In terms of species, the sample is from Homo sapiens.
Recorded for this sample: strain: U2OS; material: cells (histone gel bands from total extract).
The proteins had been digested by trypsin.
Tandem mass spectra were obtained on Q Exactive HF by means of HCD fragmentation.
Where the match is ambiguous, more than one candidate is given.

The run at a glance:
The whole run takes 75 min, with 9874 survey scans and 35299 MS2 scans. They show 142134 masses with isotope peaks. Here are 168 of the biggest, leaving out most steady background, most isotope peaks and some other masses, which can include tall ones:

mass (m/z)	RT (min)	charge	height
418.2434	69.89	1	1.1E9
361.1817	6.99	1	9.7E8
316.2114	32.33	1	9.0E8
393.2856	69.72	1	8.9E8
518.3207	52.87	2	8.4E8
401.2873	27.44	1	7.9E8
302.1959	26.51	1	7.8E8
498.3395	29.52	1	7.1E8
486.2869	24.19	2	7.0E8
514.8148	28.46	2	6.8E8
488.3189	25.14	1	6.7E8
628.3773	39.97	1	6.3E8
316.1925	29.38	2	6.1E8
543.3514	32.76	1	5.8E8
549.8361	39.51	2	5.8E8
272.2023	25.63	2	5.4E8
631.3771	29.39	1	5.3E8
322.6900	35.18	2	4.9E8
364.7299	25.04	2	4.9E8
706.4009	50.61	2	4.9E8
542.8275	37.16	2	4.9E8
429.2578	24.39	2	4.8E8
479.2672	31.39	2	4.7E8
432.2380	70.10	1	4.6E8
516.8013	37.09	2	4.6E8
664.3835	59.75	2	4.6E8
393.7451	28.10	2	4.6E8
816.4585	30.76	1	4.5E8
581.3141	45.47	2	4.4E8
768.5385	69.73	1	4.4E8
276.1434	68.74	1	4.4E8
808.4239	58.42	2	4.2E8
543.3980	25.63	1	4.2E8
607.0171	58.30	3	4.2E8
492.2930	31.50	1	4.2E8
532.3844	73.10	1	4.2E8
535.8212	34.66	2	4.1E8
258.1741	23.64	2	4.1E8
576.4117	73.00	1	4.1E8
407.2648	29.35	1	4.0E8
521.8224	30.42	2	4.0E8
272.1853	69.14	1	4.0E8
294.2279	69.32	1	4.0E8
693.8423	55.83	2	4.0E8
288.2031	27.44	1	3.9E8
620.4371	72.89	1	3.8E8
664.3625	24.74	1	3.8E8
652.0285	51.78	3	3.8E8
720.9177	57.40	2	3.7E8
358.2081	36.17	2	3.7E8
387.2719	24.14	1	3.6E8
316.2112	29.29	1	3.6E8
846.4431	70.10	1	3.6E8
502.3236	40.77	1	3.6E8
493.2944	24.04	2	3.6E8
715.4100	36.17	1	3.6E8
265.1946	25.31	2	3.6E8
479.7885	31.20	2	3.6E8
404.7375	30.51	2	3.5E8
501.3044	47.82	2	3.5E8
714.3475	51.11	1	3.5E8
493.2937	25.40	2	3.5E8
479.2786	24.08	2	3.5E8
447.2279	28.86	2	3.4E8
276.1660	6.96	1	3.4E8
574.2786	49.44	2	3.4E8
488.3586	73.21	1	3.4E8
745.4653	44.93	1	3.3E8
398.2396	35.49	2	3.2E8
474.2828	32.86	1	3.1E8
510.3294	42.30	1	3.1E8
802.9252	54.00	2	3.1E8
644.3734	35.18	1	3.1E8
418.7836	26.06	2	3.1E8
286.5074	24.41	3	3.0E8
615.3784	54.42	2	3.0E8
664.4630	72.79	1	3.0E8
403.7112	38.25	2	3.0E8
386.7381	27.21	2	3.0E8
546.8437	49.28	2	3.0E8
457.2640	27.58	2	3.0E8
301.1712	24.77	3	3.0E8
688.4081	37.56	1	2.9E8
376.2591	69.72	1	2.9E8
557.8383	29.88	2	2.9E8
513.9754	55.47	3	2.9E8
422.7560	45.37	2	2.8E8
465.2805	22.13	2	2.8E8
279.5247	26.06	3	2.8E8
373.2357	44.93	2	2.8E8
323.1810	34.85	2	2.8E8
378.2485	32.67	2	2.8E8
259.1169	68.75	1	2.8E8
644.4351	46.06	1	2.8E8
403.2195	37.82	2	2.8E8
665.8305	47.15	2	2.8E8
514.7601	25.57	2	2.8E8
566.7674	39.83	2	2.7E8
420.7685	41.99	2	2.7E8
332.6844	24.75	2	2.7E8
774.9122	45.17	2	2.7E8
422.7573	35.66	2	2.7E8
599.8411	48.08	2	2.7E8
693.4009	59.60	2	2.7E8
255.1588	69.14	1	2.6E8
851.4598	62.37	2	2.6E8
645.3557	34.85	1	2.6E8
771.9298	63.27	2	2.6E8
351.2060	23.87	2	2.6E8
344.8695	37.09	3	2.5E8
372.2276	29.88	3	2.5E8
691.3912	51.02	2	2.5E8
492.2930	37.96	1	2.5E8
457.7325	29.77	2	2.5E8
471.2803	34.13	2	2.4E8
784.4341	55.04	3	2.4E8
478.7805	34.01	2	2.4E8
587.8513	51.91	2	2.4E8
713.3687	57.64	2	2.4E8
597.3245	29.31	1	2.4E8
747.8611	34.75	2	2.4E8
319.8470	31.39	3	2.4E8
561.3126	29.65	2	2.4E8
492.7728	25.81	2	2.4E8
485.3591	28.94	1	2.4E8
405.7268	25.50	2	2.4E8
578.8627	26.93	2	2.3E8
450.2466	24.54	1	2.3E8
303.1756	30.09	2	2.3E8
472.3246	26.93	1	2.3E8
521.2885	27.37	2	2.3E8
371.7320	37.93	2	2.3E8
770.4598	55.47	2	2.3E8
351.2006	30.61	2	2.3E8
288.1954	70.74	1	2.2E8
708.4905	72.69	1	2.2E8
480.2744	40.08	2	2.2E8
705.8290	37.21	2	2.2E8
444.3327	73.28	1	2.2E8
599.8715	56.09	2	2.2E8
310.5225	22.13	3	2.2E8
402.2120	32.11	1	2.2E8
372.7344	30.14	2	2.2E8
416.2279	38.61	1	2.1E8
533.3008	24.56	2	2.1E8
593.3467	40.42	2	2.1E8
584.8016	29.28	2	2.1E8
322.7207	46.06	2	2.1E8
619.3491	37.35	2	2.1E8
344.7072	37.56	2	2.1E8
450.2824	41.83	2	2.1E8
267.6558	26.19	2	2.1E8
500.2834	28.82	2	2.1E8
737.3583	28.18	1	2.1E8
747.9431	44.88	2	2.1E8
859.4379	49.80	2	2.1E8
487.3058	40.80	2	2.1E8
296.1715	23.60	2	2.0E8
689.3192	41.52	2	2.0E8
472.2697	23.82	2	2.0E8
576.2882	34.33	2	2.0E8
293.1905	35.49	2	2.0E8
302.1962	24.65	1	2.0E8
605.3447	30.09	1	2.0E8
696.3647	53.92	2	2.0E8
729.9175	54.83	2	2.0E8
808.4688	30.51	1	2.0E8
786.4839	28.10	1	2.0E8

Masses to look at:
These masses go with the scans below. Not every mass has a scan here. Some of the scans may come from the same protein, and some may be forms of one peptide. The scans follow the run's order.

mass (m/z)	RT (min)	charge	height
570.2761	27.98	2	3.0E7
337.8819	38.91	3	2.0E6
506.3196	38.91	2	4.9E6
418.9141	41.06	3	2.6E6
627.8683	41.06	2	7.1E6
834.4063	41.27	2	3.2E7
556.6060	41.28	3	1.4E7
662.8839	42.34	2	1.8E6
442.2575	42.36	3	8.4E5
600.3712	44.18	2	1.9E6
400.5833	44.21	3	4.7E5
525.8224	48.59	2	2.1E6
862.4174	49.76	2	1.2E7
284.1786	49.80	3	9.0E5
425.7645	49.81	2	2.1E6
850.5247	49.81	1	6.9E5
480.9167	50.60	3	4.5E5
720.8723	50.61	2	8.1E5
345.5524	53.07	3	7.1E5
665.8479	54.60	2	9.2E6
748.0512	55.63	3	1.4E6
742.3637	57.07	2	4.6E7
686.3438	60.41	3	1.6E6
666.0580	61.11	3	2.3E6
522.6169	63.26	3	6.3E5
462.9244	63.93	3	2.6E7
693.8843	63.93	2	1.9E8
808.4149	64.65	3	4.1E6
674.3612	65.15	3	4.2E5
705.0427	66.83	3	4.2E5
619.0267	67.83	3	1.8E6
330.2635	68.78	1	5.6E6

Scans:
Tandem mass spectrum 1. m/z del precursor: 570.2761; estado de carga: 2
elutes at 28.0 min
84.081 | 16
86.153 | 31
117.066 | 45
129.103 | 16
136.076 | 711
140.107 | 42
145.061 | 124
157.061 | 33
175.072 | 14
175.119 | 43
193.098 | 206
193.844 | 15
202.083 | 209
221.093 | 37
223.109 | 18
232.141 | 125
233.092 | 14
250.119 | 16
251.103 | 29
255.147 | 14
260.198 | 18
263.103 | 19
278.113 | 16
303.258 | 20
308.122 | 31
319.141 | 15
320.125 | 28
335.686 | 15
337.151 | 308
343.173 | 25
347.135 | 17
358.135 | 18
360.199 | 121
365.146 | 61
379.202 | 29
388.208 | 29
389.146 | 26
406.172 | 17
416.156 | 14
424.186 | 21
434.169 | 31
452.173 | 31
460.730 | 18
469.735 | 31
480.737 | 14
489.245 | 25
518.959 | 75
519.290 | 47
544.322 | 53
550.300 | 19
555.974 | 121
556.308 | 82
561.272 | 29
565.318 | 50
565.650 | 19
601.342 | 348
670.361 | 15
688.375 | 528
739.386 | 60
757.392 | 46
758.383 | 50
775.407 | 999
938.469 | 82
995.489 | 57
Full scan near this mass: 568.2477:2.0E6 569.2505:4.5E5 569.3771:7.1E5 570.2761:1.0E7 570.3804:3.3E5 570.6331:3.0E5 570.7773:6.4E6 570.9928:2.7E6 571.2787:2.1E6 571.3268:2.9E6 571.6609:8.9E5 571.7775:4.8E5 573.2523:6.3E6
Assignments:
175.119 → y1
232.141 → y2
360.199 → y3
544.322 → y4
601.342 → y5
688.375 → y6
775.407 → y7
388.208 → y7++
938.469 → y8
469.735 → y8++
995.489 → y9
145.061 → b2
202.083 → b3
365.146 → b4
452.173 → b5
343.173 → y3-NH3
670.361 → y6-H2O
335.686 → y6-H2O++
757.392 → y7-H2O
758.383 → y7-NH3
379.202 → y7-H2O++
460.730 → y8-H2O++
489.245 → y9-H2O++
347.135 → b4-H2O
434.169 → b5-H2O
117.066 → a2
337.151 → a4
424.186 → a5
561.272 → p-H2O++
157.061 → int. SS-H2O
175.072 → int. SS
193.098 → int. GY-CO
221.093 → int. GY
223.109 → int. YS-CO
233.092 → int. YS-H2O
251.103 → int. YS
278.113 → int. GGY
308.122 → int. GYS
136.076 → imm. Y
Call: SGGYSSGK(prop)QGR, 0.90

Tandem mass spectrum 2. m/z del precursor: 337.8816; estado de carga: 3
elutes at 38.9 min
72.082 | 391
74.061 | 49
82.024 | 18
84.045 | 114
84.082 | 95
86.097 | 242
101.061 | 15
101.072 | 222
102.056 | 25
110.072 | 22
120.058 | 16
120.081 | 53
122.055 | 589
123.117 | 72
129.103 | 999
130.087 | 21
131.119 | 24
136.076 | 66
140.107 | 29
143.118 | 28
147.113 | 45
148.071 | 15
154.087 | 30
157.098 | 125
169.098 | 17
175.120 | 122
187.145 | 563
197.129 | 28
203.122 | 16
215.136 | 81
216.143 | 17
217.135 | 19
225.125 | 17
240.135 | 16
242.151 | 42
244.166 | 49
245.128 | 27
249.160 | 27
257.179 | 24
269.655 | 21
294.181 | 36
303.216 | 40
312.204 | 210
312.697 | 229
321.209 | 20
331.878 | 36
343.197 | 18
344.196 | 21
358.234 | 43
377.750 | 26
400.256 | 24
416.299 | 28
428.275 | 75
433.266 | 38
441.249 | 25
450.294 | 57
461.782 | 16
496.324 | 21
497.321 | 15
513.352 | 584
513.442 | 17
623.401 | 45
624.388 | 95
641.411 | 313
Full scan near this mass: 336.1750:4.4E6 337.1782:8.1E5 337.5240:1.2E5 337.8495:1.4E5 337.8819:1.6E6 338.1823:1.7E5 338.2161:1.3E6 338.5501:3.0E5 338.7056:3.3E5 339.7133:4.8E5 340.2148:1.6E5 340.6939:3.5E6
Assignments:
175.120 → y1
303.216 → y2
416.299 → y3
513.352 → y4
257.179 → y4++
641.411 → y5
321.209 → y5++
377.750 → y6++
428.275 → y7++
157.098 → b2
496.324 → y4-NH3
624.388 → y5-NH3
312.697 → y5-NH3++
240.135 → b3-H2O
129.103 → a2
331.878 → p-H2O+++
242.151 → int. IQ
343.197 → int. TIQ
72.082 → imm. V
74.061 → imm. T
84.045 → imm. Q-NH3
84.082 → imm. K-NH3
86.097 → imm. L/I
101.072 → imm. Q
Call: GVTIQPLKR, 0.99

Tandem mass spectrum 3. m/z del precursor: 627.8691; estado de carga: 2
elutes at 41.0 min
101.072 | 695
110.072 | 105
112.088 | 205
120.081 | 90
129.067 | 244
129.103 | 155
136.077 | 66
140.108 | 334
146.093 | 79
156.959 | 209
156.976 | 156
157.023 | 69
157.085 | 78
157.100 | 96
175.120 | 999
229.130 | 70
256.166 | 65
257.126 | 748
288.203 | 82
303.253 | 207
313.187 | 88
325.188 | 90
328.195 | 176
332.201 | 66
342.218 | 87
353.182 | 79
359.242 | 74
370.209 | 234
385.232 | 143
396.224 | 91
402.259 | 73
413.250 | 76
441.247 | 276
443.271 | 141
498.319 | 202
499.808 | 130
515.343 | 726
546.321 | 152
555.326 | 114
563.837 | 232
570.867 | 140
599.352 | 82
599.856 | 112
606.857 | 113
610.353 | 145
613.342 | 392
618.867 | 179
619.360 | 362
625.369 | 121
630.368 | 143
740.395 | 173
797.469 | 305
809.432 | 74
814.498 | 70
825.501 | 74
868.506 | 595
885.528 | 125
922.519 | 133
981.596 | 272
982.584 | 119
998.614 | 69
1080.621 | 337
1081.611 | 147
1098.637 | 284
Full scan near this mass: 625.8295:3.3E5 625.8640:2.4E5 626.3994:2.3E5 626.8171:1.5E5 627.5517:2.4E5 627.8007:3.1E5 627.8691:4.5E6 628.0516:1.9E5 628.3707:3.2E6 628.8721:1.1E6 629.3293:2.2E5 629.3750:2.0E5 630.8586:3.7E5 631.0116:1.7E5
Assignments:
175.120 → y1
402.259 → y3
515.343 → y4
630.368 → y5
814.498 → y6
885.528 → y7
443.271 → y7++
998.614 → y8
499.808 → y8++
563.837 → y9++
599.352 → y10++
129.067 → b2
257.126 → b3
370.209 → b4
441.247 → b5
625.369 → b6
313.187 → b6++
740.395 → b7
1080.621 → b10
385.232 → y3-NH3
498.319 → y4-NH3
613.342 → y5-NH3
797.469 → y6-NH3
868.506 → y7-NH3
981.596 → y8-NH3
555.326 → y9-NH3++
353.182 → b4-NH3
101.072 → a2
229.130 → a3
413.250 → a5
618.867 → p-H2O++
619.360 → p-NH3++
256.166 → int. AK(prop)
112.088 → imm. R-NH3
599.856 → y10++ iso1
Call: GAQLAK(prop)DIARR, 0.90

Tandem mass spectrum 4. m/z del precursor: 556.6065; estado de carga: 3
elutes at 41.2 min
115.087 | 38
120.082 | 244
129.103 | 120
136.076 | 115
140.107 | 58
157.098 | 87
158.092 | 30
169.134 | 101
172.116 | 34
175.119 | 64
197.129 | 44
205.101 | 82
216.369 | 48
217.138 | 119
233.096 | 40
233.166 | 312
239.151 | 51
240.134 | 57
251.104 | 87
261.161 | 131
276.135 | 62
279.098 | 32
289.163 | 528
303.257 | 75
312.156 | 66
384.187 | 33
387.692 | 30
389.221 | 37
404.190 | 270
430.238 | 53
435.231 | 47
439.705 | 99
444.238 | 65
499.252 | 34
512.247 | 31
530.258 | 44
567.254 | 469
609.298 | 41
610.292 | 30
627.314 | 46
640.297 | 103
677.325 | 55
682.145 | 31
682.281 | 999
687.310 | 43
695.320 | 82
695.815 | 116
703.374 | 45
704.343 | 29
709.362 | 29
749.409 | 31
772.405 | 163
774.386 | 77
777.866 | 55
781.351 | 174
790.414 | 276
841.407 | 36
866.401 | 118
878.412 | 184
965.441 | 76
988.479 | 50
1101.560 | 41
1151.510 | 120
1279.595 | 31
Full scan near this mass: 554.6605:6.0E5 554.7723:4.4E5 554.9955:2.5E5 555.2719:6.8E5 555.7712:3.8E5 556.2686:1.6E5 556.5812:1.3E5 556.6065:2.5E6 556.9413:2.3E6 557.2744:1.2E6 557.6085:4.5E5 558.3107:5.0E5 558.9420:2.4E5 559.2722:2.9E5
Assignments:
175.119 → y1
289.163 → y3
404.190 → y4
567.254 → y5
682.281 → y6
781.351 → y7
878.412 → y8
439.705 → y8++
965.441 → y9
1151.510 → y11
1279.595 → y12
640.297 → y12++
777.866 → y14++
261.161 → b2
389.221 → b3
703.374 → b6
790.414 → b7
444.238 → b8++
1101.560 → b10
158.092 → y1-NH3
695.320 → y13-H2O++
695.815 → y13-NH3++
772.405 → b7-H2O
435.231 → b8-H2O++
233.166 → a2
169.134 → int. PV-CO
197.129 → int. PV
251.104 → int. DY-CO
276.135 → int. FQ
279.098 → int. DY
312.156 → int. PVD
120.082 → imm. F
136.076 → imm. Y
Call: IFQKGESPVDYDGGR, 0.99

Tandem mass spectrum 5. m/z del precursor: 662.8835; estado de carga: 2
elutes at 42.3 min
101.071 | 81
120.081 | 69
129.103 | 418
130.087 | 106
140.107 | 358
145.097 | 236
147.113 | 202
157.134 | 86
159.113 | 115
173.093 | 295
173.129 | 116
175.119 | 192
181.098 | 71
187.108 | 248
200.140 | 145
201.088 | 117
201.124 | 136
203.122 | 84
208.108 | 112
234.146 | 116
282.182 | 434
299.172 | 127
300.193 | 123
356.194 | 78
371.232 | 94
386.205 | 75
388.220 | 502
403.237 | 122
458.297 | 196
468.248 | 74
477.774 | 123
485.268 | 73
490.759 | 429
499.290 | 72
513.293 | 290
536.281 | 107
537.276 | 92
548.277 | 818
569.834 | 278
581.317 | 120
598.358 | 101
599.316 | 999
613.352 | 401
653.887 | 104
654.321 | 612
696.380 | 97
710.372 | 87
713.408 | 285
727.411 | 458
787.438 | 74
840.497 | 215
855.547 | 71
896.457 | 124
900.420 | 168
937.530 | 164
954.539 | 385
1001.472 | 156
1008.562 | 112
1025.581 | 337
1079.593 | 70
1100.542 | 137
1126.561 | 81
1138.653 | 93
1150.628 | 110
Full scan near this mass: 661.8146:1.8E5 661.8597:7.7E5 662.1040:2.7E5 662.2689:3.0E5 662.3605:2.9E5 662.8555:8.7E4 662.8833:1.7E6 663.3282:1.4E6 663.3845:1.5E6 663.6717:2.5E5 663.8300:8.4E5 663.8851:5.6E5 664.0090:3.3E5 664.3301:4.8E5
Assignments:
147.113 → y1
234.146 → y2
388.220 → y4
599.316 → y6
727.411 → y7
840.497 → y8
954.539 → y9
477.774 → y9++
1025.581 → y10
513.293 → y10++
1138.653 → y11
569.834 → y11++
613.352 → y12++
187.108 → b2
300.193 → b3
371.232 → b4
485.268 → b5
598.358 → b6
129.103 → y1-H2O
130.087 → y1-NH3
282.182 → b3-H2O
468.248 → b5-NH3
581.317 → b12-NH3++
159.113 → a2
653.887 → p-H2O++
173.129 → int. SL-CO
201.124 → int. SL
299.172 → int. LAN
386.205 → int. SLAN
Call: VSLANLKPNPGSK, 0.99

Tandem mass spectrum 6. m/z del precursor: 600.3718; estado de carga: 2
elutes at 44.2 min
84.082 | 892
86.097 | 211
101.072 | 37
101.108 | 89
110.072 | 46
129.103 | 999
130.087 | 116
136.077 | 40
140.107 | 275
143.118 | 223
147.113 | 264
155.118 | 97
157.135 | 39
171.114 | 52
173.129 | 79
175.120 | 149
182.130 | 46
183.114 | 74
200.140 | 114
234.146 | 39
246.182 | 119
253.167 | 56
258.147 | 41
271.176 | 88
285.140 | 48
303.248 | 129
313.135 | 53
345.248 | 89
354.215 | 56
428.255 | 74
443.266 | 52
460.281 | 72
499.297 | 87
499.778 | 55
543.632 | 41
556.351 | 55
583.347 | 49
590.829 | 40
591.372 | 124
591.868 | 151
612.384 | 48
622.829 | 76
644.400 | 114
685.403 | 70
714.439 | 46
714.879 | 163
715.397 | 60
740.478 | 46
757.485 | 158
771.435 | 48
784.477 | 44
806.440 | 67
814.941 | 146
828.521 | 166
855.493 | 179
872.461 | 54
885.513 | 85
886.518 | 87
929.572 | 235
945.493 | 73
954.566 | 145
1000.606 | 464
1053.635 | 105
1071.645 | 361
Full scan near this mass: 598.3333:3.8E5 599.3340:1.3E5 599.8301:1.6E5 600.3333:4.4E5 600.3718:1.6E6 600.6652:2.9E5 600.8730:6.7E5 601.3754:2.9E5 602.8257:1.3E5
Assignments:
147.113 → y1
246.182 → y2
345.248 → y3
460.281 → y4
644.400 → y5
757.485 → y6
828.521 → y7
929.572 → y8
1000.606 → y9
1071.645 → y10
200.140 → b2
271.176 → b3
443.266 → b5
556.351 → b6
740.478 → b7
855.493 → b8
428.255 → b8++
954.566 → b9
1053.635 → b10
129.103 → y1-H2O
130.087 → y1-NH3
182.130 → b2-H2O
183.114 → b2-NH3
253.167 → b3-H2O
354.215 → b4-H2O
101.108 → a1
591.372 → p-H2O++
591.868 → p-NH3++
84.082 → imm. K-NH3
86.097 → imm. L/I
Call: KAATALK(prop)DVVK, 0.90

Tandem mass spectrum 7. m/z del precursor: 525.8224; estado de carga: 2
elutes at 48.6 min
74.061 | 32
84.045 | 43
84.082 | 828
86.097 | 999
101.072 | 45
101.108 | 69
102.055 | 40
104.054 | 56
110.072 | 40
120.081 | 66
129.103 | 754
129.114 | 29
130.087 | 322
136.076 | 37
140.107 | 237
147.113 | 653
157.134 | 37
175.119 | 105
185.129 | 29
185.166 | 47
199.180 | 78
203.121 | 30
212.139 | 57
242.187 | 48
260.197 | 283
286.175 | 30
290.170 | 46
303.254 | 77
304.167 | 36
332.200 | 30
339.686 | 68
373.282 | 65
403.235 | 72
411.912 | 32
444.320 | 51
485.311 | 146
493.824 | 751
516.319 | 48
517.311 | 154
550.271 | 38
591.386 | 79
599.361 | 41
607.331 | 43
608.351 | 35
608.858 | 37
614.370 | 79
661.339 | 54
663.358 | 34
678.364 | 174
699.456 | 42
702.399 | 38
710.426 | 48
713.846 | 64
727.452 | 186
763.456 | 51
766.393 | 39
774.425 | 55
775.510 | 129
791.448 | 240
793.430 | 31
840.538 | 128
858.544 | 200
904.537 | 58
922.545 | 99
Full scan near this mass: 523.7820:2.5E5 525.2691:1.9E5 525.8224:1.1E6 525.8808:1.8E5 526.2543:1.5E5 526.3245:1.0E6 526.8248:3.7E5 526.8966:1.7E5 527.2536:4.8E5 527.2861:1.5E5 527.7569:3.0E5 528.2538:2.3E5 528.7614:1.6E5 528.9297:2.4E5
Assignments:
147.113 → y1
260.197 → y2
373.282 → y3
444.320 → y4
591.386 → y5
775.510 → y6
922.545 → y7
607.331 → b4
304.167 → b4++
678.364 → b5
339.686 → b5++
791.448 → b6
904.537 → b7
129.103 → y1-H2O
130.087 → y1-NH3
242.187 → y2-H2O
858.544 → y7-CH4SO
212.139 → b2-CH4SO
614.370 → b5-CH4SO
661.339 → b5-NH3
727.452 → b6-CH4SO
774.425 → b6-NH3
840.538 → b7-CH4SO
101.108 → a1
763.456 → a6
493.824 → p-CH4SO++
517.311 → p-NH3++
157.134 → int. AL-CO
185.129 → int. AL
332.200 → int. K(prop)F
403.235 → int. K(prop)FA
516.319 → int. K(prop)FAL
550.271 → int. M(ox)K(prop)FA
84.082 → imm. K-NH3
86.097 → imm. L/I
104.054 → imm. M
120.081 → imm. F
Call: KM(ox)K(prop)FALLK, 0.90

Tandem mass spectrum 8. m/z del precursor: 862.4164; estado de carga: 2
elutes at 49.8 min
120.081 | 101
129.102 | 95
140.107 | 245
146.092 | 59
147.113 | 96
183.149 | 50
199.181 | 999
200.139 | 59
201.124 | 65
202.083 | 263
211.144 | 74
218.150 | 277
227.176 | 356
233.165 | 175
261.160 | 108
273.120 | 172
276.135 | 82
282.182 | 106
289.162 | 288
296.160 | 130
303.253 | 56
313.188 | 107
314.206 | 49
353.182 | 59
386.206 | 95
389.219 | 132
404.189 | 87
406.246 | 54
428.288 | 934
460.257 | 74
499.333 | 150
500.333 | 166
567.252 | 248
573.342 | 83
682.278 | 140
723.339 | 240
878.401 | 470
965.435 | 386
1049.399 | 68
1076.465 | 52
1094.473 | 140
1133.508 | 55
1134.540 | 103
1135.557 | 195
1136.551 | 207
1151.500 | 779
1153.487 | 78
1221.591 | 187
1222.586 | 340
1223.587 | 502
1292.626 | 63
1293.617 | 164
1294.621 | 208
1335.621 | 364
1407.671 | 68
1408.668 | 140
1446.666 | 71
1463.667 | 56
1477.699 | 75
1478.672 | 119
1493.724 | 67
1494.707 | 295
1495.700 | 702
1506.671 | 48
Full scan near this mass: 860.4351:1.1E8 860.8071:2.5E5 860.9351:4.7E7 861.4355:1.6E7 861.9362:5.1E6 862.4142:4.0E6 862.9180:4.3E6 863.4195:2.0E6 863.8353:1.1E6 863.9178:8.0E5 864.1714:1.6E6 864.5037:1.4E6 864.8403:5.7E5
Compared with scan 4, this peptide measures about 56.02 Da heavier. The peaks in common include that scan's b3, y3, y4, y5, y6, y8, y9 and y11. Moved by the same mass: scan 4's y12 to 1335.621.
Assignments:
289.162 → y3
404.189 → y4
567.252 → y5
682.278 → y6
878.401 → y8
965.435 → y9
1094.473 → y10
1151.500 → y11
1335.621 → y12
1463.667 → y13
261.160 → b2
389.219 → b3
573.342 → b4
1076.465 → y10-H2O
1446.666 → y13-NH3
723.339 → y13-H2O++
233.165 → a2
460.257 → int. FQK(prop)
120.081 → imm. F
Call: IFQK(prop)GESPVDYDGGR, 0.90

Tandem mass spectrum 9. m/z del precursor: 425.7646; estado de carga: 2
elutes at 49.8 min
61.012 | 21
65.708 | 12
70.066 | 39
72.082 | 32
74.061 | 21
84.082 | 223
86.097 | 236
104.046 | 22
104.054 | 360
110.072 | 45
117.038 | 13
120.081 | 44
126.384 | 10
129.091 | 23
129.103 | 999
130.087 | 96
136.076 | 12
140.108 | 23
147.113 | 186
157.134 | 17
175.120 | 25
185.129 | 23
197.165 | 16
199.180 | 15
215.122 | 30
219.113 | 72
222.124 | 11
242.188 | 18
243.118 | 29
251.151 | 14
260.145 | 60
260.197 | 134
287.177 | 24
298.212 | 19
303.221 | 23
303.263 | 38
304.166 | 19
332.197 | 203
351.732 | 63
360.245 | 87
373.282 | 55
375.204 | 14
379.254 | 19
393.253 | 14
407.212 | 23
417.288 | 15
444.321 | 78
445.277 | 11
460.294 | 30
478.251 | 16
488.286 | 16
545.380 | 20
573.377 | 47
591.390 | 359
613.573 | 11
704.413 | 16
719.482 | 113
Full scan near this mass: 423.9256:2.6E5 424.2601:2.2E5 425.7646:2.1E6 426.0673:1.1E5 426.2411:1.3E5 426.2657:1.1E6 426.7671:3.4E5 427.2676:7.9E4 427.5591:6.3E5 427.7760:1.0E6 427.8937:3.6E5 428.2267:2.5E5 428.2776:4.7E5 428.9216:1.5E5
Relative to scan 7, this peptide measures about 200.12 Da lighter. The peaks in common include scan 7's y1, y2, y3, y4 and y5. Shifted by that mass: that scan's b4 to 407.212 (b3 here), b5 to 478.251 (b4 here), b7 to 704.413 (b6 here).
Assignments:
147.113 → y1
260.197 → y2
373.282 → y3
444.321 → y4
591.390 → y5
719.482 → y6
360.245 → y6++
260.145 → b2
407.212 → b3
478.251 → b4
704.413 → b6
129.103 → y1-H2O
130.087 → y1-NH3
242.188 → y2-H2O
351.732 → y6-NH3++
243.118 → b2-NH3
157.134 → int. AL-CO
185.129 → int. AL
219.113 → int. FA
298.212 → int. ALL
332.197 → int. FAL
460.294 → int. KFAL
84.082 → imm. K-NH3
86.097 → imm. L/I
104.054 → imm. M
120.081 → imm. F
Call: MKFALLK, 0.99

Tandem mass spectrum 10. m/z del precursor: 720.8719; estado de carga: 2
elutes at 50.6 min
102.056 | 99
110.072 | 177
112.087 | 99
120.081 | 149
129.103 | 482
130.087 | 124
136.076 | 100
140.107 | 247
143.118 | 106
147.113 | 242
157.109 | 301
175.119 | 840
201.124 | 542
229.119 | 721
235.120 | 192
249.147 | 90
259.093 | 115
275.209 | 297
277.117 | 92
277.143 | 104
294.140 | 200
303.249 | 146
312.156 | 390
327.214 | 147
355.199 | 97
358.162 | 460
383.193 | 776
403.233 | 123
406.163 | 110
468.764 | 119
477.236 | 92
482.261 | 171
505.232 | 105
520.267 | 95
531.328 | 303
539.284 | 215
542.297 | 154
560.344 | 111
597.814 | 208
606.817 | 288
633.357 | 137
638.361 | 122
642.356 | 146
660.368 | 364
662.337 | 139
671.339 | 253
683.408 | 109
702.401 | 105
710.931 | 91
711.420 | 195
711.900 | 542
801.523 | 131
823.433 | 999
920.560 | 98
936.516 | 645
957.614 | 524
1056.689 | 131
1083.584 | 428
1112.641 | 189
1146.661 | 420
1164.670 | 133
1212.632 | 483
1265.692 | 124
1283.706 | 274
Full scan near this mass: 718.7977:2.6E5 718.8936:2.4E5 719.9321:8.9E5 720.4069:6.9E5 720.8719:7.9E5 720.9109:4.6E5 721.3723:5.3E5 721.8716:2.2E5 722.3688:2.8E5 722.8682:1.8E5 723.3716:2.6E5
Assignments:
175.119 → y1
403.233 → y3
531.328 → y4
660.368 → y5
823.433 → y6
936.516 → y7
468.764 → y7++
1083.584 → y8
542.297 → y8++
1212.632 → y9
606.817 → y9++
671.339 → y10++
229.119 → b2
358.162 → b3
505.232 → b4
157.109 → y1-H2O
642.356 → y5-H2O
597.814 → y9-H2O++
662.337 → y10-H2O++
201.124 → a2
477.236 → a4
259.093 → int. EE
277.117 → int. EF
406.163 → int. EEF
102.056 → imm. E
112.087 → imm. R-NH3
120.081 → imm. F
136.076 → imm. Y
Call: VEEFLYEKLDR, 0.99
Probable co-eluting peptide: RHPEYAVSVLLR [z=2] - b4 520.267, y8 920.560, y10 1146.661, y11 1283.706

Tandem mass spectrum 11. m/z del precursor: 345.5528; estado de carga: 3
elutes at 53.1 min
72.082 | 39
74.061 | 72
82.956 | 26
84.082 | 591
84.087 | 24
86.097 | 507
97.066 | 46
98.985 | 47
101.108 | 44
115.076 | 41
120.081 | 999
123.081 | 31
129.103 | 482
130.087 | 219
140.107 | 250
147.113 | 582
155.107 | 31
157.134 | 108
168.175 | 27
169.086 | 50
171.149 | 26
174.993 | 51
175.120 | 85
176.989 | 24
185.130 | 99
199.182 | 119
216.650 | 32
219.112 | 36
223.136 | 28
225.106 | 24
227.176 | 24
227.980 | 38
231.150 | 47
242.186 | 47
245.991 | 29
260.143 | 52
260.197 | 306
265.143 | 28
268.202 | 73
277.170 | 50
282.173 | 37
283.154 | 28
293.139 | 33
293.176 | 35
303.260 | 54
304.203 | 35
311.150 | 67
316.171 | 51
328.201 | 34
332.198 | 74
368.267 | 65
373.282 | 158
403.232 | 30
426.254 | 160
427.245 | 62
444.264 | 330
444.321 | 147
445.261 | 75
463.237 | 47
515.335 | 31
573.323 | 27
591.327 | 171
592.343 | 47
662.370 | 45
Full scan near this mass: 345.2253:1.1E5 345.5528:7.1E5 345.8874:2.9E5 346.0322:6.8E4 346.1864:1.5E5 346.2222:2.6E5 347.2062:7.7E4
Assignments:
147.113 → y1
74.061 → y1++
260.197 → y2
373.282 → y3
444.321 → y4
316.171 → b2
444.264 → b3
591.327 → b4
662.370 → b5
129.103 → y1-H2O
130.087 → y1-NH3
242.186 → y2-H2O
426.254 → b3-H2O
573.323 → b4-H2O
157.134 → a1
185.130 → int. AL
199.182 → int. LL-CO
219.112 → int. FA
227.176 → int. LL
260.143 → int. MK
332.198 → int. FAL
84.082 → imm. K-NH3
86.097 → imm. L/I
101.108 → imm. K
120.081 → imm. F
Call: K(prop)MKFALLK, 0.45; else KMK(prop)FALLK, 0.45
Positional isomers that this scan does not fully resolve.

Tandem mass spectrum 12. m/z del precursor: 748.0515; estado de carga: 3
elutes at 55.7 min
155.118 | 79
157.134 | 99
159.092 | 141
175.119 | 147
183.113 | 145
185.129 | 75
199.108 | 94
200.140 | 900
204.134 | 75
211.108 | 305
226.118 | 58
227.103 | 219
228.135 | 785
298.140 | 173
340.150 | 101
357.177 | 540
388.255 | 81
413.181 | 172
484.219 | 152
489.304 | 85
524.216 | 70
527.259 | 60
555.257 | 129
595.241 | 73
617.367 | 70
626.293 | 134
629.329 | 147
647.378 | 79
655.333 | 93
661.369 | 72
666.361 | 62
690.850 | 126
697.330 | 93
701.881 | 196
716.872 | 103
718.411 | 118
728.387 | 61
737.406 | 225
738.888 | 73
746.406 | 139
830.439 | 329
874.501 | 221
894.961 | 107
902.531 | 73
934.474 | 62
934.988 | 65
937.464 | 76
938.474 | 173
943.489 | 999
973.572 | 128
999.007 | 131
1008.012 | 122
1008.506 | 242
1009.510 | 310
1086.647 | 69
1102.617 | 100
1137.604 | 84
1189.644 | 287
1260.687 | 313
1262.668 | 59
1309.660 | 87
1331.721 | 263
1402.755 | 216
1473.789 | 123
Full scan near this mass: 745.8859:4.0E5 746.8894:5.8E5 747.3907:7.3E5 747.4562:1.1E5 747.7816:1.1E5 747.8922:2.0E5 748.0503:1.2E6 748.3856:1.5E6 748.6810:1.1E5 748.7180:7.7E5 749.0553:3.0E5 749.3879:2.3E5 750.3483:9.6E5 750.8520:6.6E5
Assignments:
204.134 → y2
388.255 → y3
489.304 → y4
617.367 → y5
746.406 → y6
874.501 → y7
973.572 → y8
1102.617 → y9
1189.644 → y10
1260.687 → y11
1331.721 → y12
666.361 → y12++
1402.755 → y13
701.881 → y13++
1473.789 → y14
737.406 → y14++
830.439 → y15++
894.961 → y16++
943.489 → y17++
629.329 → y17+++
1008.012 → y18++
228.135 → b2
357.177 → b3
728.387 → y6-H2O
934.474 → y17-H2O++
999.007 → y18-H2O++
211.108 → b2-NH3
340.150 → b3-NH3
200.140 → a2
199.108 → int. EP-CO
227.103 → int. EP
413.181 → int. PEW
484.219 → int. PEWA
555.257 → int. PEWAA
626.293 → int. PEWAAA
159.092 → imm. W
1008.506 → y18++ iso1
Call: NLEPEWAAAASEVKEQTK(prop)GK, 0.90

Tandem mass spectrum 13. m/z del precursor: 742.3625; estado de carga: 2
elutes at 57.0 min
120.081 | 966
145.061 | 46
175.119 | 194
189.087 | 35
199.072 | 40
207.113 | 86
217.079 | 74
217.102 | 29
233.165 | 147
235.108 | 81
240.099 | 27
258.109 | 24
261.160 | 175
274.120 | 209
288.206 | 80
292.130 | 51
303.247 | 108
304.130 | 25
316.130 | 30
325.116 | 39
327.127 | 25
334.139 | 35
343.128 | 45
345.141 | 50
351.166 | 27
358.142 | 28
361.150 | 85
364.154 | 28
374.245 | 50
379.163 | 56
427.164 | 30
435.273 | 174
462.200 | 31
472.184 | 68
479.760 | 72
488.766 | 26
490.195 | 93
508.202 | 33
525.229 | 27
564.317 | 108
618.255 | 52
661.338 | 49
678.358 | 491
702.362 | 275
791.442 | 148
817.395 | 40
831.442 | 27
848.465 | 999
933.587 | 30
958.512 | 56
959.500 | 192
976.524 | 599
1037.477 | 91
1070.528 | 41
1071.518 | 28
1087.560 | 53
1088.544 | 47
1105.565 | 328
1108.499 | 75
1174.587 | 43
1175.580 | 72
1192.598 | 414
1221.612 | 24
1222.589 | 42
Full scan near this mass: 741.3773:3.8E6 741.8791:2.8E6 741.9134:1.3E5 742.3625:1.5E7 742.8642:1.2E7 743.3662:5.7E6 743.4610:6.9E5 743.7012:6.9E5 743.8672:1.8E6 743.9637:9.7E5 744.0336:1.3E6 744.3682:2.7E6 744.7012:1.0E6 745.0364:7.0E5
Assignments:
175.119 → y1
288.206 → y2
435.273 → y3
564.317 → y4
678.358 → y5
791.442 → y6
848.465 → y7
976.524 → y8
488.766 → y8++
1105.565 → y9
1192.598 → y10
145.061 → b2
292.130 → b3
379.163 → b4
508.202 → b5
661.338 → y5-NH3
831.442 → y7-NH3
958.512 → y8-H2O
959.500 → y8-NH3
479.760 → y8-H2O++
1087.560 → y9-H2O
1088.544 → y9-NH3
1174.587 → y10-H2O
1175.580 → y10-NH3
274.120 → b3-H2O
361.150 → b4-H2O
490.195 → b5-H2O
618.255 → b6-H2O
351.166 → a4
207.113 → int. SF-CO
235.108 → int. SF
240.099 → int. EQ-H2O
258.109 → int. EQ
345.141 → int. SEQ
364.154 → int. FSE
120.081 → imm. F
Call: GSFSEQGINEFLR, 0.99
Probable co-eluting peptide: LFLAGYDPTPTMR [z=2] - b2 261.160, b3 374.245, y6 702.362, y7 817.395, y9 1037.477

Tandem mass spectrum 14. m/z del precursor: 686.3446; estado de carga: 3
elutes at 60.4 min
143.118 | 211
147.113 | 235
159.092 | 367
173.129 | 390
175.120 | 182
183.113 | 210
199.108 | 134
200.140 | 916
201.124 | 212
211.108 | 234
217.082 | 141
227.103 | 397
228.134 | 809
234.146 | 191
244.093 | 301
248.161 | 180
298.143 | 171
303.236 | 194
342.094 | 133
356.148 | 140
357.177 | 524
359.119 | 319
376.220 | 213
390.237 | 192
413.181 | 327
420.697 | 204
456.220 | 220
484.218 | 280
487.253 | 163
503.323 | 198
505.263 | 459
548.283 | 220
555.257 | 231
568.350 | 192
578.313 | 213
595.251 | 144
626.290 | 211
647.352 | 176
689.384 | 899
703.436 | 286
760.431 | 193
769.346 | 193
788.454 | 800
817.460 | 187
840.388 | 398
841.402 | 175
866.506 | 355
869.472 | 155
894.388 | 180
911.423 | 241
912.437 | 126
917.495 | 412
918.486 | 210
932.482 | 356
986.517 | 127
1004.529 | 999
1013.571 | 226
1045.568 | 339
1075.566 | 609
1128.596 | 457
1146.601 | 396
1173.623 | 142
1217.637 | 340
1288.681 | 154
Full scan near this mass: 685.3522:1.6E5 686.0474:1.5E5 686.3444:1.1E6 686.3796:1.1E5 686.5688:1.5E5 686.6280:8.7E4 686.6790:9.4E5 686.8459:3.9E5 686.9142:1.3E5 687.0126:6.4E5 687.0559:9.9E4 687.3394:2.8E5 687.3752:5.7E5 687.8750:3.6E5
Relative to scan 12, this peptide measures about 185.12 Da lighter. Recurring here: that scan's b2 and b3. Shifted by that mass: that scan's y7 to 689.384 (y5 here), y8 to 788.454 (y6 here), y9 to 917.495 (y7 here), y10 to 1004.529 (y8 here), y11 to 1075.566 (y9 here).
Assignments:
147.113 → y1
248.161 → y2
376.220 → y3
505.263 → y4
689.384 → y5
788.454 → y6
917.495 → y7
1004.529 → y8
1075.566 → y9
1146.601 → y10
1217.637 → y11
1288.681 → y12
228.134 → b2
357.177 → b3
769.346 → b6
840.388 → b7
911.423 → b8
841.402 → b15++
487.253 → y4-H2O
986.517 → y8-H2O
1128.596 → y10-H2O
211.108 → b2-NH3
200.140 → a2
199.108 → int. EP-CO
217.082 → int. SE
227.103 → int. EP
356.148 → int. EPE
413.181 → int. PEW
484.218 → int. PEWA
555.257 → int. PEWAA
626.290 → int. PEWAAA
159.092 → imm. W
Call: NLEPEWAAAASEVK(prop)EQTK, 0.90

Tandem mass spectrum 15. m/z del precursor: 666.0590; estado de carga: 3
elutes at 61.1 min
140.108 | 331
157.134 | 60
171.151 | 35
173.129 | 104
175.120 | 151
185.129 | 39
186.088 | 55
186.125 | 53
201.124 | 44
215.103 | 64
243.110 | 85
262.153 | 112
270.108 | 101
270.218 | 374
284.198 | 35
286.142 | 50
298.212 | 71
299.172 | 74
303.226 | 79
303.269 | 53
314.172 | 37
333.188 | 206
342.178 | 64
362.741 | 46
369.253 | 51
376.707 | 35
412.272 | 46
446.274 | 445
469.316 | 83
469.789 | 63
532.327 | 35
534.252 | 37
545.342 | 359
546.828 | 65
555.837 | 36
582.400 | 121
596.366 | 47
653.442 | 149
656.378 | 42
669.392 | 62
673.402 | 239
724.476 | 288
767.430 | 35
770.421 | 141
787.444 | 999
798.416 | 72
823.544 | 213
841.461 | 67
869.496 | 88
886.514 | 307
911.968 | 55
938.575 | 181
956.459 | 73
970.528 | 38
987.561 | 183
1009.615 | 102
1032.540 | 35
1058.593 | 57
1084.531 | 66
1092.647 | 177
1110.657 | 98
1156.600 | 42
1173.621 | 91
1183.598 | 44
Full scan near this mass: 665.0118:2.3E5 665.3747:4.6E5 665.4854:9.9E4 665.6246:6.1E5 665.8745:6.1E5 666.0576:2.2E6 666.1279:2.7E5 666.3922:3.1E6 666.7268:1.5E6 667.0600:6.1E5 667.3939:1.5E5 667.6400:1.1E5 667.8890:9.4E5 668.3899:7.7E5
Assignments:
175.120 → y1
262.153 → y2
333.188 → y3
446.274 → y4
545.342 → y5
673.402 → y6
787.444 → y7
886.514 → y8
987.561 → y9
1058.593 → y10
1173.621 → y11
186.125 → b2
469.316 → b4
582.400 → b5
653.442 → b6
724.476 → b7
362.741 → b7++
823.544 → b8
412.272 → b8++
938.575 → b9
469.789 → b9++
1009.615 → b10
1110.657 → b11
555.837 → b11++
656.378 → y6-NH3
770.421 → y7-NH3
869.496 → y8-NH3
970.528 → y9-NH3
1156.600 → y11-NH3
1092.647 → b11-H2O
546.828 → b11-H2O++
596.366 → b12-H2O++
157.134 → int. LA-CO
173.129 → int. TV-CO
185.129 → int. LA
201.124 → int. TV
215.103 → int. VD
243.110 → int. NQ
270.218 → int. K(prop)L-CO
284.198 → int. VK(prop)
286.142 → int. AVD
298.212 → int. K(prop)L
342.178 → int. VNQ
369.253 → int. K(prop)LA
Call: GKVK(prop)LAAVDATVNQVLASR, 0.85

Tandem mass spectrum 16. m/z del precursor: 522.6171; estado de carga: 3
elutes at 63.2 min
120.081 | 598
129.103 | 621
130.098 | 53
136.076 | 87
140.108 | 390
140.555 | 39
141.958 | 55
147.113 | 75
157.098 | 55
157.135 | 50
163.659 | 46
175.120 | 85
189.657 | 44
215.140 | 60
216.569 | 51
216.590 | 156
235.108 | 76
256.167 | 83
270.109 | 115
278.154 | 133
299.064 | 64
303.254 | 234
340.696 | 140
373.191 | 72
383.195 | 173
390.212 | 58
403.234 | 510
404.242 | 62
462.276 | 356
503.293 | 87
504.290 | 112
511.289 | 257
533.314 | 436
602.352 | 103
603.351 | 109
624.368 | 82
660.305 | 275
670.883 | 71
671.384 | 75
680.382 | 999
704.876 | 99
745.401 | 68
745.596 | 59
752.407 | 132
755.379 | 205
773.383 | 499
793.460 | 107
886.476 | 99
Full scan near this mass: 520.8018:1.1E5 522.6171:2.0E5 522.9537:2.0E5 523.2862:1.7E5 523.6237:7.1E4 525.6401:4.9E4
Assignments:
147.113 → y1
278.154 → y2
462.276 → y3
533.314 → y4
680.382 → y5
340.696 → y5++
793.460 → y6
511.289 → y8++
660.305 → b6
773.383 → b7
886.476 → b8
129.103 → y1-H2O
373.191 → b3-H2O
755.379 → b7-H2O
235.108 → a2
256.167 → int. AK(prop)
270.109 → int. PGD
383.195 → int. PGDL
403.234 → int. FAK(prop)
120.081 → imm. F
Call: DFKPGDLIFAK(prop)MK, 0.90

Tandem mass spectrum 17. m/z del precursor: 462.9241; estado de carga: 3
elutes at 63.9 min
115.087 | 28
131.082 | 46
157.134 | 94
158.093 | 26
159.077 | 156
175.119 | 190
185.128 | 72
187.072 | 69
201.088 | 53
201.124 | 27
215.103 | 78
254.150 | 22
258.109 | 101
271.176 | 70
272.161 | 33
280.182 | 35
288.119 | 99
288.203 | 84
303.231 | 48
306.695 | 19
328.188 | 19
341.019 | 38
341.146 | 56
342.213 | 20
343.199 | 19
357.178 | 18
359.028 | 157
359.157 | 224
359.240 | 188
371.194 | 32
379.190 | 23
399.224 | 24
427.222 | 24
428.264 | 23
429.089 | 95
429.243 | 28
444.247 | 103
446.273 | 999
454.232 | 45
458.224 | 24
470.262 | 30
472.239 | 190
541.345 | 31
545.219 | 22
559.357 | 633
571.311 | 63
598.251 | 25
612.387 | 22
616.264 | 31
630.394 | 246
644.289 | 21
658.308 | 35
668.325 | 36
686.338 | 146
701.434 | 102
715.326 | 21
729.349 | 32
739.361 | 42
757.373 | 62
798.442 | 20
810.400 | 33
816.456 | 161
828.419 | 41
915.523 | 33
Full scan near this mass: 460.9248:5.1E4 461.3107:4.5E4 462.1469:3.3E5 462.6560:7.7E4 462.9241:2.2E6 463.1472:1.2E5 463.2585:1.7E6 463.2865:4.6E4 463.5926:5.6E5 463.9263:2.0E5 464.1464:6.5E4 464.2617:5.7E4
Assignments:
175.119 → y1
288.203 → y2
359.240 → y3
446.273 → y4
559.357 → y5
280.182 → y5++
630.394 → y6
701.434 → y7
816.456 → y8
915.523 → y9
159.077 → b2
288.119 → b3
359.157 → b4
472.239 → b5
571.311 → b6
686.338 → b7
757.373 → b8
828.419 → b9
158.093 → y1-NH3
271.176 → y2-NH3
342.213 → y3-NH3
428.264 → y4-H2O
429.243 → y4-NH3
541.345 → y5-H2O
612.387 → y6-H2O
306.695 → y6-H2O++
798.442 → y8-H2O
341.146 → b4-H2O
454.232 → b5-H2O
668.325 → b7-H2O
739.361 → b8-H2O
810.400 → b9-H2O
131.082 → a2
444.247 → a5
157.134 → int. AI-CO
185.128 → int. AI
187.072 → int. GE
201.088 → int. EA
201.124 → int. LS
215.103 → int. VD
254.150 → int. ALS-H2O
258.109 → int. GEA
272.161 → int. ALS
328.188 → int. IVD
343.199 → int. AALS
357.178 → int. VDAA
371.194 → int. GEAI
399.224 → int. AIVD
Call: TGEAIVDAALSALR, 0.99

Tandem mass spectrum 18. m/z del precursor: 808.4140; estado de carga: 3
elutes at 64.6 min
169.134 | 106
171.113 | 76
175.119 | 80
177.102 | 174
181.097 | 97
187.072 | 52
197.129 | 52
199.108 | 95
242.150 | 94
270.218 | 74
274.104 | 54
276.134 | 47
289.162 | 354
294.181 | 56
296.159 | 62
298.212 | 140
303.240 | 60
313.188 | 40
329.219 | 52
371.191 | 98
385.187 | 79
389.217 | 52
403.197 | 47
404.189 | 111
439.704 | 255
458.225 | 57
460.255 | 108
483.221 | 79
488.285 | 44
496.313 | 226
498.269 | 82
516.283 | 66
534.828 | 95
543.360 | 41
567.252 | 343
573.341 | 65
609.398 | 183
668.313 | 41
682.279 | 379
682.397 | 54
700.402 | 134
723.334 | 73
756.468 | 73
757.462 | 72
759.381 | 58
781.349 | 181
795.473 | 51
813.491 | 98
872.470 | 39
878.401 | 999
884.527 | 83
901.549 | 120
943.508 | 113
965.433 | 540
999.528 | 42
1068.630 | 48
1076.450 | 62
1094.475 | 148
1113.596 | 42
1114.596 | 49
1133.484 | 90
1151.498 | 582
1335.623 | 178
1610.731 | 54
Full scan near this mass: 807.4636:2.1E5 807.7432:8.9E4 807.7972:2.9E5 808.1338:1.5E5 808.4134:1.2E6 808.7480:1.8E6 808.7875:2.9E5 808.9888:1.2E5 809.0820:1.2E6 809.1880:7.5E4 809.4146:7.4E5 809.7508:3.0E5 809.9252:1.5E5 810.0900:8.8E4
Relative to scan 8, the neutral mass is about 699.40 Da heavier. The peaks in common include that scan's y4, y5, y6, y8, y9, y10, y11 and y12.
Assignments:
175.119 → y1
289.162 → y3
404.189 → y4
567.252 → y5
682.279 → y6
781.349 → y7
878.401 → y8
439.704 → y8++
965.433 → y9
483.221 → y9++
1094.475 → y10
1151.498 → y11
1335.623 → y12
668.313 → y12++
1610.731 → y14
403.197 → b4
516.283 → b5
700.402 → b6
813.491 → b7
1133.484 → y11-H2O
723.334 → y13-H2O++
385.187 → b4-H2O
498.269 → b5-H2O
682.397 → b6-H2O
795.473 → b7-H2O
177.102 → a2
488.285 → a5
169.134 → int. PV-CO
171.113 → int. PT-CO
181.097 → int. PT-H2O
187.072 → int. GE
197.129 → int. PV
199.108 → int. PT
242.150 → int. K(prop)G
270.218 → int. IK(prop)-CO
274.104 → int. GES
276.134 → int. FQ
298.212 → int. IK(prop)
313.188 → int. QK(prop)
371.191 → int. K(prop)GE
389.217 → int. IFQ
458.225 → int. K(prop)GES
460.255 → int. FQK(prop)
496.313 → int. PTIK(prop)
573.341 → int. K(prop)IFQ
609.398 → int. PTIK(prop)I
756.468 → int. PTIK(prop)IF
Call: GFPTIK(prop)IFQK(prop)GESPVDYDGGR, 0.90

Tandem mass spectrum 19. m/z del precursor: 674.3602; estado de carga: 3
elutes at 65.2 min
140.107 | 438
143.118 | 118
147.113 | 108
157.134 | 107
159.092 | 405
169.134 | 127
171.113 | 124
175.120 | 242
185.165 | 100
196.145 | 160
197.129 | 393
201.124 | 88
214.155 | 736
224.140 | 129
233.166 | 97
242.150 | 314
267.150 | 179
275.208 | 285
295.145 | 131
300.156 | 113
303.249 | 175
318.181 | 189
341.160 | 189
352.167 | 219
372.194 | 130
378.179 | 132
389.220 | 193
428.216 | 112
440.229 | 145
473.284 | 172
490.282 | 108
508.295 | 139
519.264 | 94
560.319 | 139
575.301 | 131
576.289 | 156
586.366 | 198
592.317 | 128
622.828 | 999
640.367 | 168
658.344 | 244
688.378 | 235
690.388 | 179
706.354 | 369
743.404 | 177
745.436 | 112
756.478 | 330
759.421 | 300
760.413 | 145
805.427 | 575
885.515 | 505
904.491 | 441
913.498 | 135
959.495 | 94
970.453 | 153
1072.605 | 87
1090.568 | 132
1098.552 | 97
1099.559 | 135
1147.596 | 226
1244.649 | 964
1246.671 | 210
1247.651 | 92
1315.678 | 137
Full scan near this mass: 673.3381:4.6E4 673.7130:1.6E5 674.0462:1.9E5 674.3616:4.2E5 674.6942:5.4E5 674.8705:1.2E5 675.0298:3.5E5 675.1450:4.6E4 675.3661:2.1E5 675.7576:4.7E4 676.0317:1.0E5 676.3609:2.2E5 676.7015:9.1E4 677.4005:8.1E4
Assignments:
147.113 → y1
275.208 → y2
592.317 → y5
706.354 → y6
805.427 → y7
904.491 → y8
1090.568 → y9
1147.596 → y10
1244.649 → y11
622.828 → y11++
1315.678 → y12
658.344 → y12++
743.404 → y14++
242.150 → b2
389.220 → b3
224.140 → b2-H2O
372.194 → b3-NH3
519.264 → b4-NH3
575.301 → b5-H2O
576.289 → b5-NH3
688.378 → b6-H2O
759.421 → b7-H2O
760.413 → b7-NH3
913.498 → b9-H2O
1099.559 → b10-H2O
214.155 → a2
143.118 → int. GL-CO
171.113 → int. GL
267.150 → int. FF-CO
295.145 → int. FF
318.181 → int. FGL
341.160 → int. PGW
352.167 → int. FFG
440.229 → int. PGWV
159.092 → imm. W
Call: QIFFGLAPGWVVNMADKK, 0.99

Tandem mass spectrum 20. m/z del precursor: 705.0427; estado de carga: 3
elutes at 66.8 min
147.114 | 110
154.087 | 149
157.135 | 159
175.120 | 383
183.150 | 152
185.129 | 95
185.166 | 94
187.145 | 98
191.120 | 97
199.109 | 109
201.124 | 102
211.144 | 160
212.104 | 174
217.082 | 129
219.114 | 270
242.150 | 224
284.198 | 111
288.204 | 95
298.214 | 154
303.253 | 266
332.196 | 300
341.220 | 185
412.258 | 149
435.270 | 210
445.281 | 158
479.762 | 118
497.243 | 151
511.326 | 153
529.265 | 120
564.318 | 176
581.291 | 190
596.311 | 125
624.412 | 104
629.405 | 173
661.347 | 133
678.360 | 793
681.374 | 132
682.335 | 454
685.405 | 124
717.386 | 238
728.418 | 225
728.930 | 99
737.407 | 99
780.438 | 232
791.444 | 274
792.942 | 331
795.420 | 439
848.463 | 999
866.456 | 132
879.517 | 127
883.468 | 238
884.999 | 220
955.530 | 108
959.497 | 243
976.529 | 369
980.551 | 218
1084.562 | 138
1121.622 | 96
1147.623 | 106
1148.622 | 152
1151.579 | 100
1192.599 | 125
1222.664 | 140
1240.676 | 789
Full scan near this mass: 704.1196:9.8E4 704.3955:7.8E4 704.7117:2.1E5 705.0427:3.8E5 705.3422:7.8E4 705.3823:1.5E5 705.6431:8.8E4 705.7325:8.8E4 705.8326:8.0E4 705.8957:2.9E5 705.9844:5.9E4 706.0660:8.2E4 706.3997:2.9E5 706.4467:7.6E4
Assignments:
175.120 → y1
288.204 → y2
435.270 → y3
564.318 → y4
678.360 → y5
791.444 → y6
848.463 → y7
976.529 → y8
1192.599 → y10
219.114 → b2
332.196 → b3
445.281 → b4
629.405 → b5
661.347 → b12++
959.497 → y8-NH3
479.762 → y8-H2O++
191.120 → a2
298.214 → int. ALL
Call: FALLK(prop)GSFSEQGINEFLR selected as M+1, 0.90

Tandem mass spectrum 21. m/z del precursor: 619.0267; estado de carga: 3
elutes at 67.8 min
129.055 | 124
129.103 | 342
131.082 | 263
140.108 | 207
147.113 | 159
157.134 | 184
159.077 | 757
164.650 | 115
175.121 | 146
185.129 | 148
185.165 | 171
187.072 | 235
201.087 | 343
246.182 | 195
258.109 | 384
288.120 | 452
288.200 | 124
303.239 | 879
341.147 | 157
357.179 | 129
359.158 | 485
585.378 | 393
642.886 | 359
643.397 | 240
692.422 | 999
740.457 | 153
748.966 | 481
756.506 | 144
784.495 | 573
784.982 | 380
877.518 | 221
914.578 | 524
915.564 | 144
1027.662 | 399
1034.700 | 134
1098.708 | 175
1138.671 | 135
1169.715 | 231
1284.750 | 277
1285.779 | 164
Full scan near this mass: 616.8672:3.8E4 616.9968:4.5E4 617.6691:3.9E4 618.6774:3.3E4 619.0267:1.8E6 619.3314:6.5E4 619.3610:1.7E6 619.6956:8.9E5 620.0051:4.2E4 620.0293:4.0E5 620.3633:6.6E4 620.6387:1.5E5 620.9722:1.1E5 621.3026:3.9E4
Compared with scan 17, the neutral mass is about 468.31 Da heavier. Shared peaks include scan 17's b2, b3 and b4. Moved by the same mass: that scan's y2 to 756.506 (y6 here), y4 to 914.578 (y8 here), y5 to 1027.662 (y9 here), y6 to 1098.708 (y10 here), y8 to 1284.750 (y12 here).
Assignments:
147.113 → y1
246.182 → y2
756.506 → y6
914.578 → y8
1027.662 → y9
1098.708 → y10
1169.715 → y11
585.378 → y11++
1284.750 → y12
642.886 → y12++
692.422 → y13++
748.966 → y14++
784.495 → y15++
877.518 → y17++
159.077 → b2
288.120 → b3
359.158 → b4
129.103 → y1-H2O
740.457 → y14-NH3++
341.147 → b4-H2O
131.082 → a2
157.134 → int. AI-CO
185.129 → int. AI
187.072 → int. GE
201.087 → int. EA
258.109 → int. GEA
357.179 → int. VDAA
Call: TGEAIVDAALSALRQLVK, 0.99

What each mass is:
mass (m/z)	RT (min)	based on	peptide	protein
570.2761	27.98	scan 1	SGGYSSGK(prop)QGR	PDIA6
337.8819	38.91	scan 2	GVTIQPLKR	MRPL15
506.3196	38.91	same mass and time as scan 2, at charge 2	GVTIQPLKR	MRPL15
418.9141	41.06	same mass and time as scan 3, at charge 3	GAQLAK(prop)DIARR	SNRPA1
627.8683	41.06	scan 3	GAQLAK(prop)DIARR	SNRPA1
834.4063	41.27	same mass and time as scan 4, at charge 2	IFQKGESPVDYDGGR	PDIA6
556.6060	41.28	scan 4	IFQKGESPVDYDGGR	PDIA6
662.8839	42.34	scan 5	VSLANLKPNPGSK	MRPL15
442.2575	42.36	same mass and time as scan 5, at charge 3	VSLANLKPNPGSK	MRPL15
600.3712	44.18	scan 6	KAATALK(prop)DVVK	PDIA6
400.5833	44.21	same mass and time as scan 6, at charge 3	KAATALK(prop)DVVK	PDIA6
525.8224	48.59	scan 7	KM(ox)K(prop)FALLK	PDIA6
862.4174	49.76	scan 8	IFQK(prop)GESPVDYDGGR	PDIA6
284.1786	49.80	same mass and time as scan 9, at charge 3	MKFALLK	PDIA6
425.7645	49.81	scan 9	MKFALLK	PDIA6
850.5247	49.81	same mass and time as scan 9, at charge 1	MKFALLK	PDIA6
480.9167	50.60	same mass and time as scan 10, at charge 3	VEEFLYEKLDR	SH3GLB2
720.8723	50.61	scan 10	VEEFLYEKLDR	SH3GLB2
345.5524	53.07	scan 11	K(prop)MKFALLK (site uncertain)	PDIA6
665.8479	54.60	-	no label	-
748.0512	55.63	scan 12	NLEPEWAAAASEVKEQTK(prop)GK	PDIA6
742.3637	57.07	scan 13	GSFSEQGINEFLR	PDIA6
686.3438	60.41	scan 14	NLEPEWAAAASEVK(prop)EQTK	PDIA6
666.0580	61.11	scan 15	GKVK(prop)LAAVDATVNQVLASR	PDIA6
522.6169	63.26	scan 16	DFKPGDLIFAK(prop)MK	PSIP1
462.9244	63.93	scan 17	TGEAIVDAALSALR	PDIA6
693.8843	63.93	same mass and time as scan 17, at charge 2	TGEAIVDAALSALR	PDIA6
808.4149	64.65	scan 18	GFPTIK(prop)IFQK(prop)GESPVDYDGGR	PDIA6
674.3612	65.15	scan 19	QIFFGLAPGWVVNMADKK	MRPL15
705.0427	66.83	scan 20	FALLK(prop)GSFSEQGINEFLR selected as M+1	PDIA6
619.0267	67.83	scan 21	TGEAIVDAALSALRQLVK	PDIA6
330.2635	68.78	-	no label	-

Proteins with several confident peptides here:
- Scans 1, 4, 6, 7, 8, 9, 11, 12, 13, 14, 15, 17, 18, 20 and 21: 13 peptides of Protein disulfide-isomerase A6 (PDIA6, Q15084). These scans cover residues 67-77, 119-136, 143-153, 195-231, 236-256 and 366-386 of its 440 residues.
- Scans 2, 5 and 19: 3 peptides of Large ribosomal subunit protein uL15m (MRPL15, Q9P015). These scans cover residues 22-34, 126-134 and 264-281 of its 296 residues.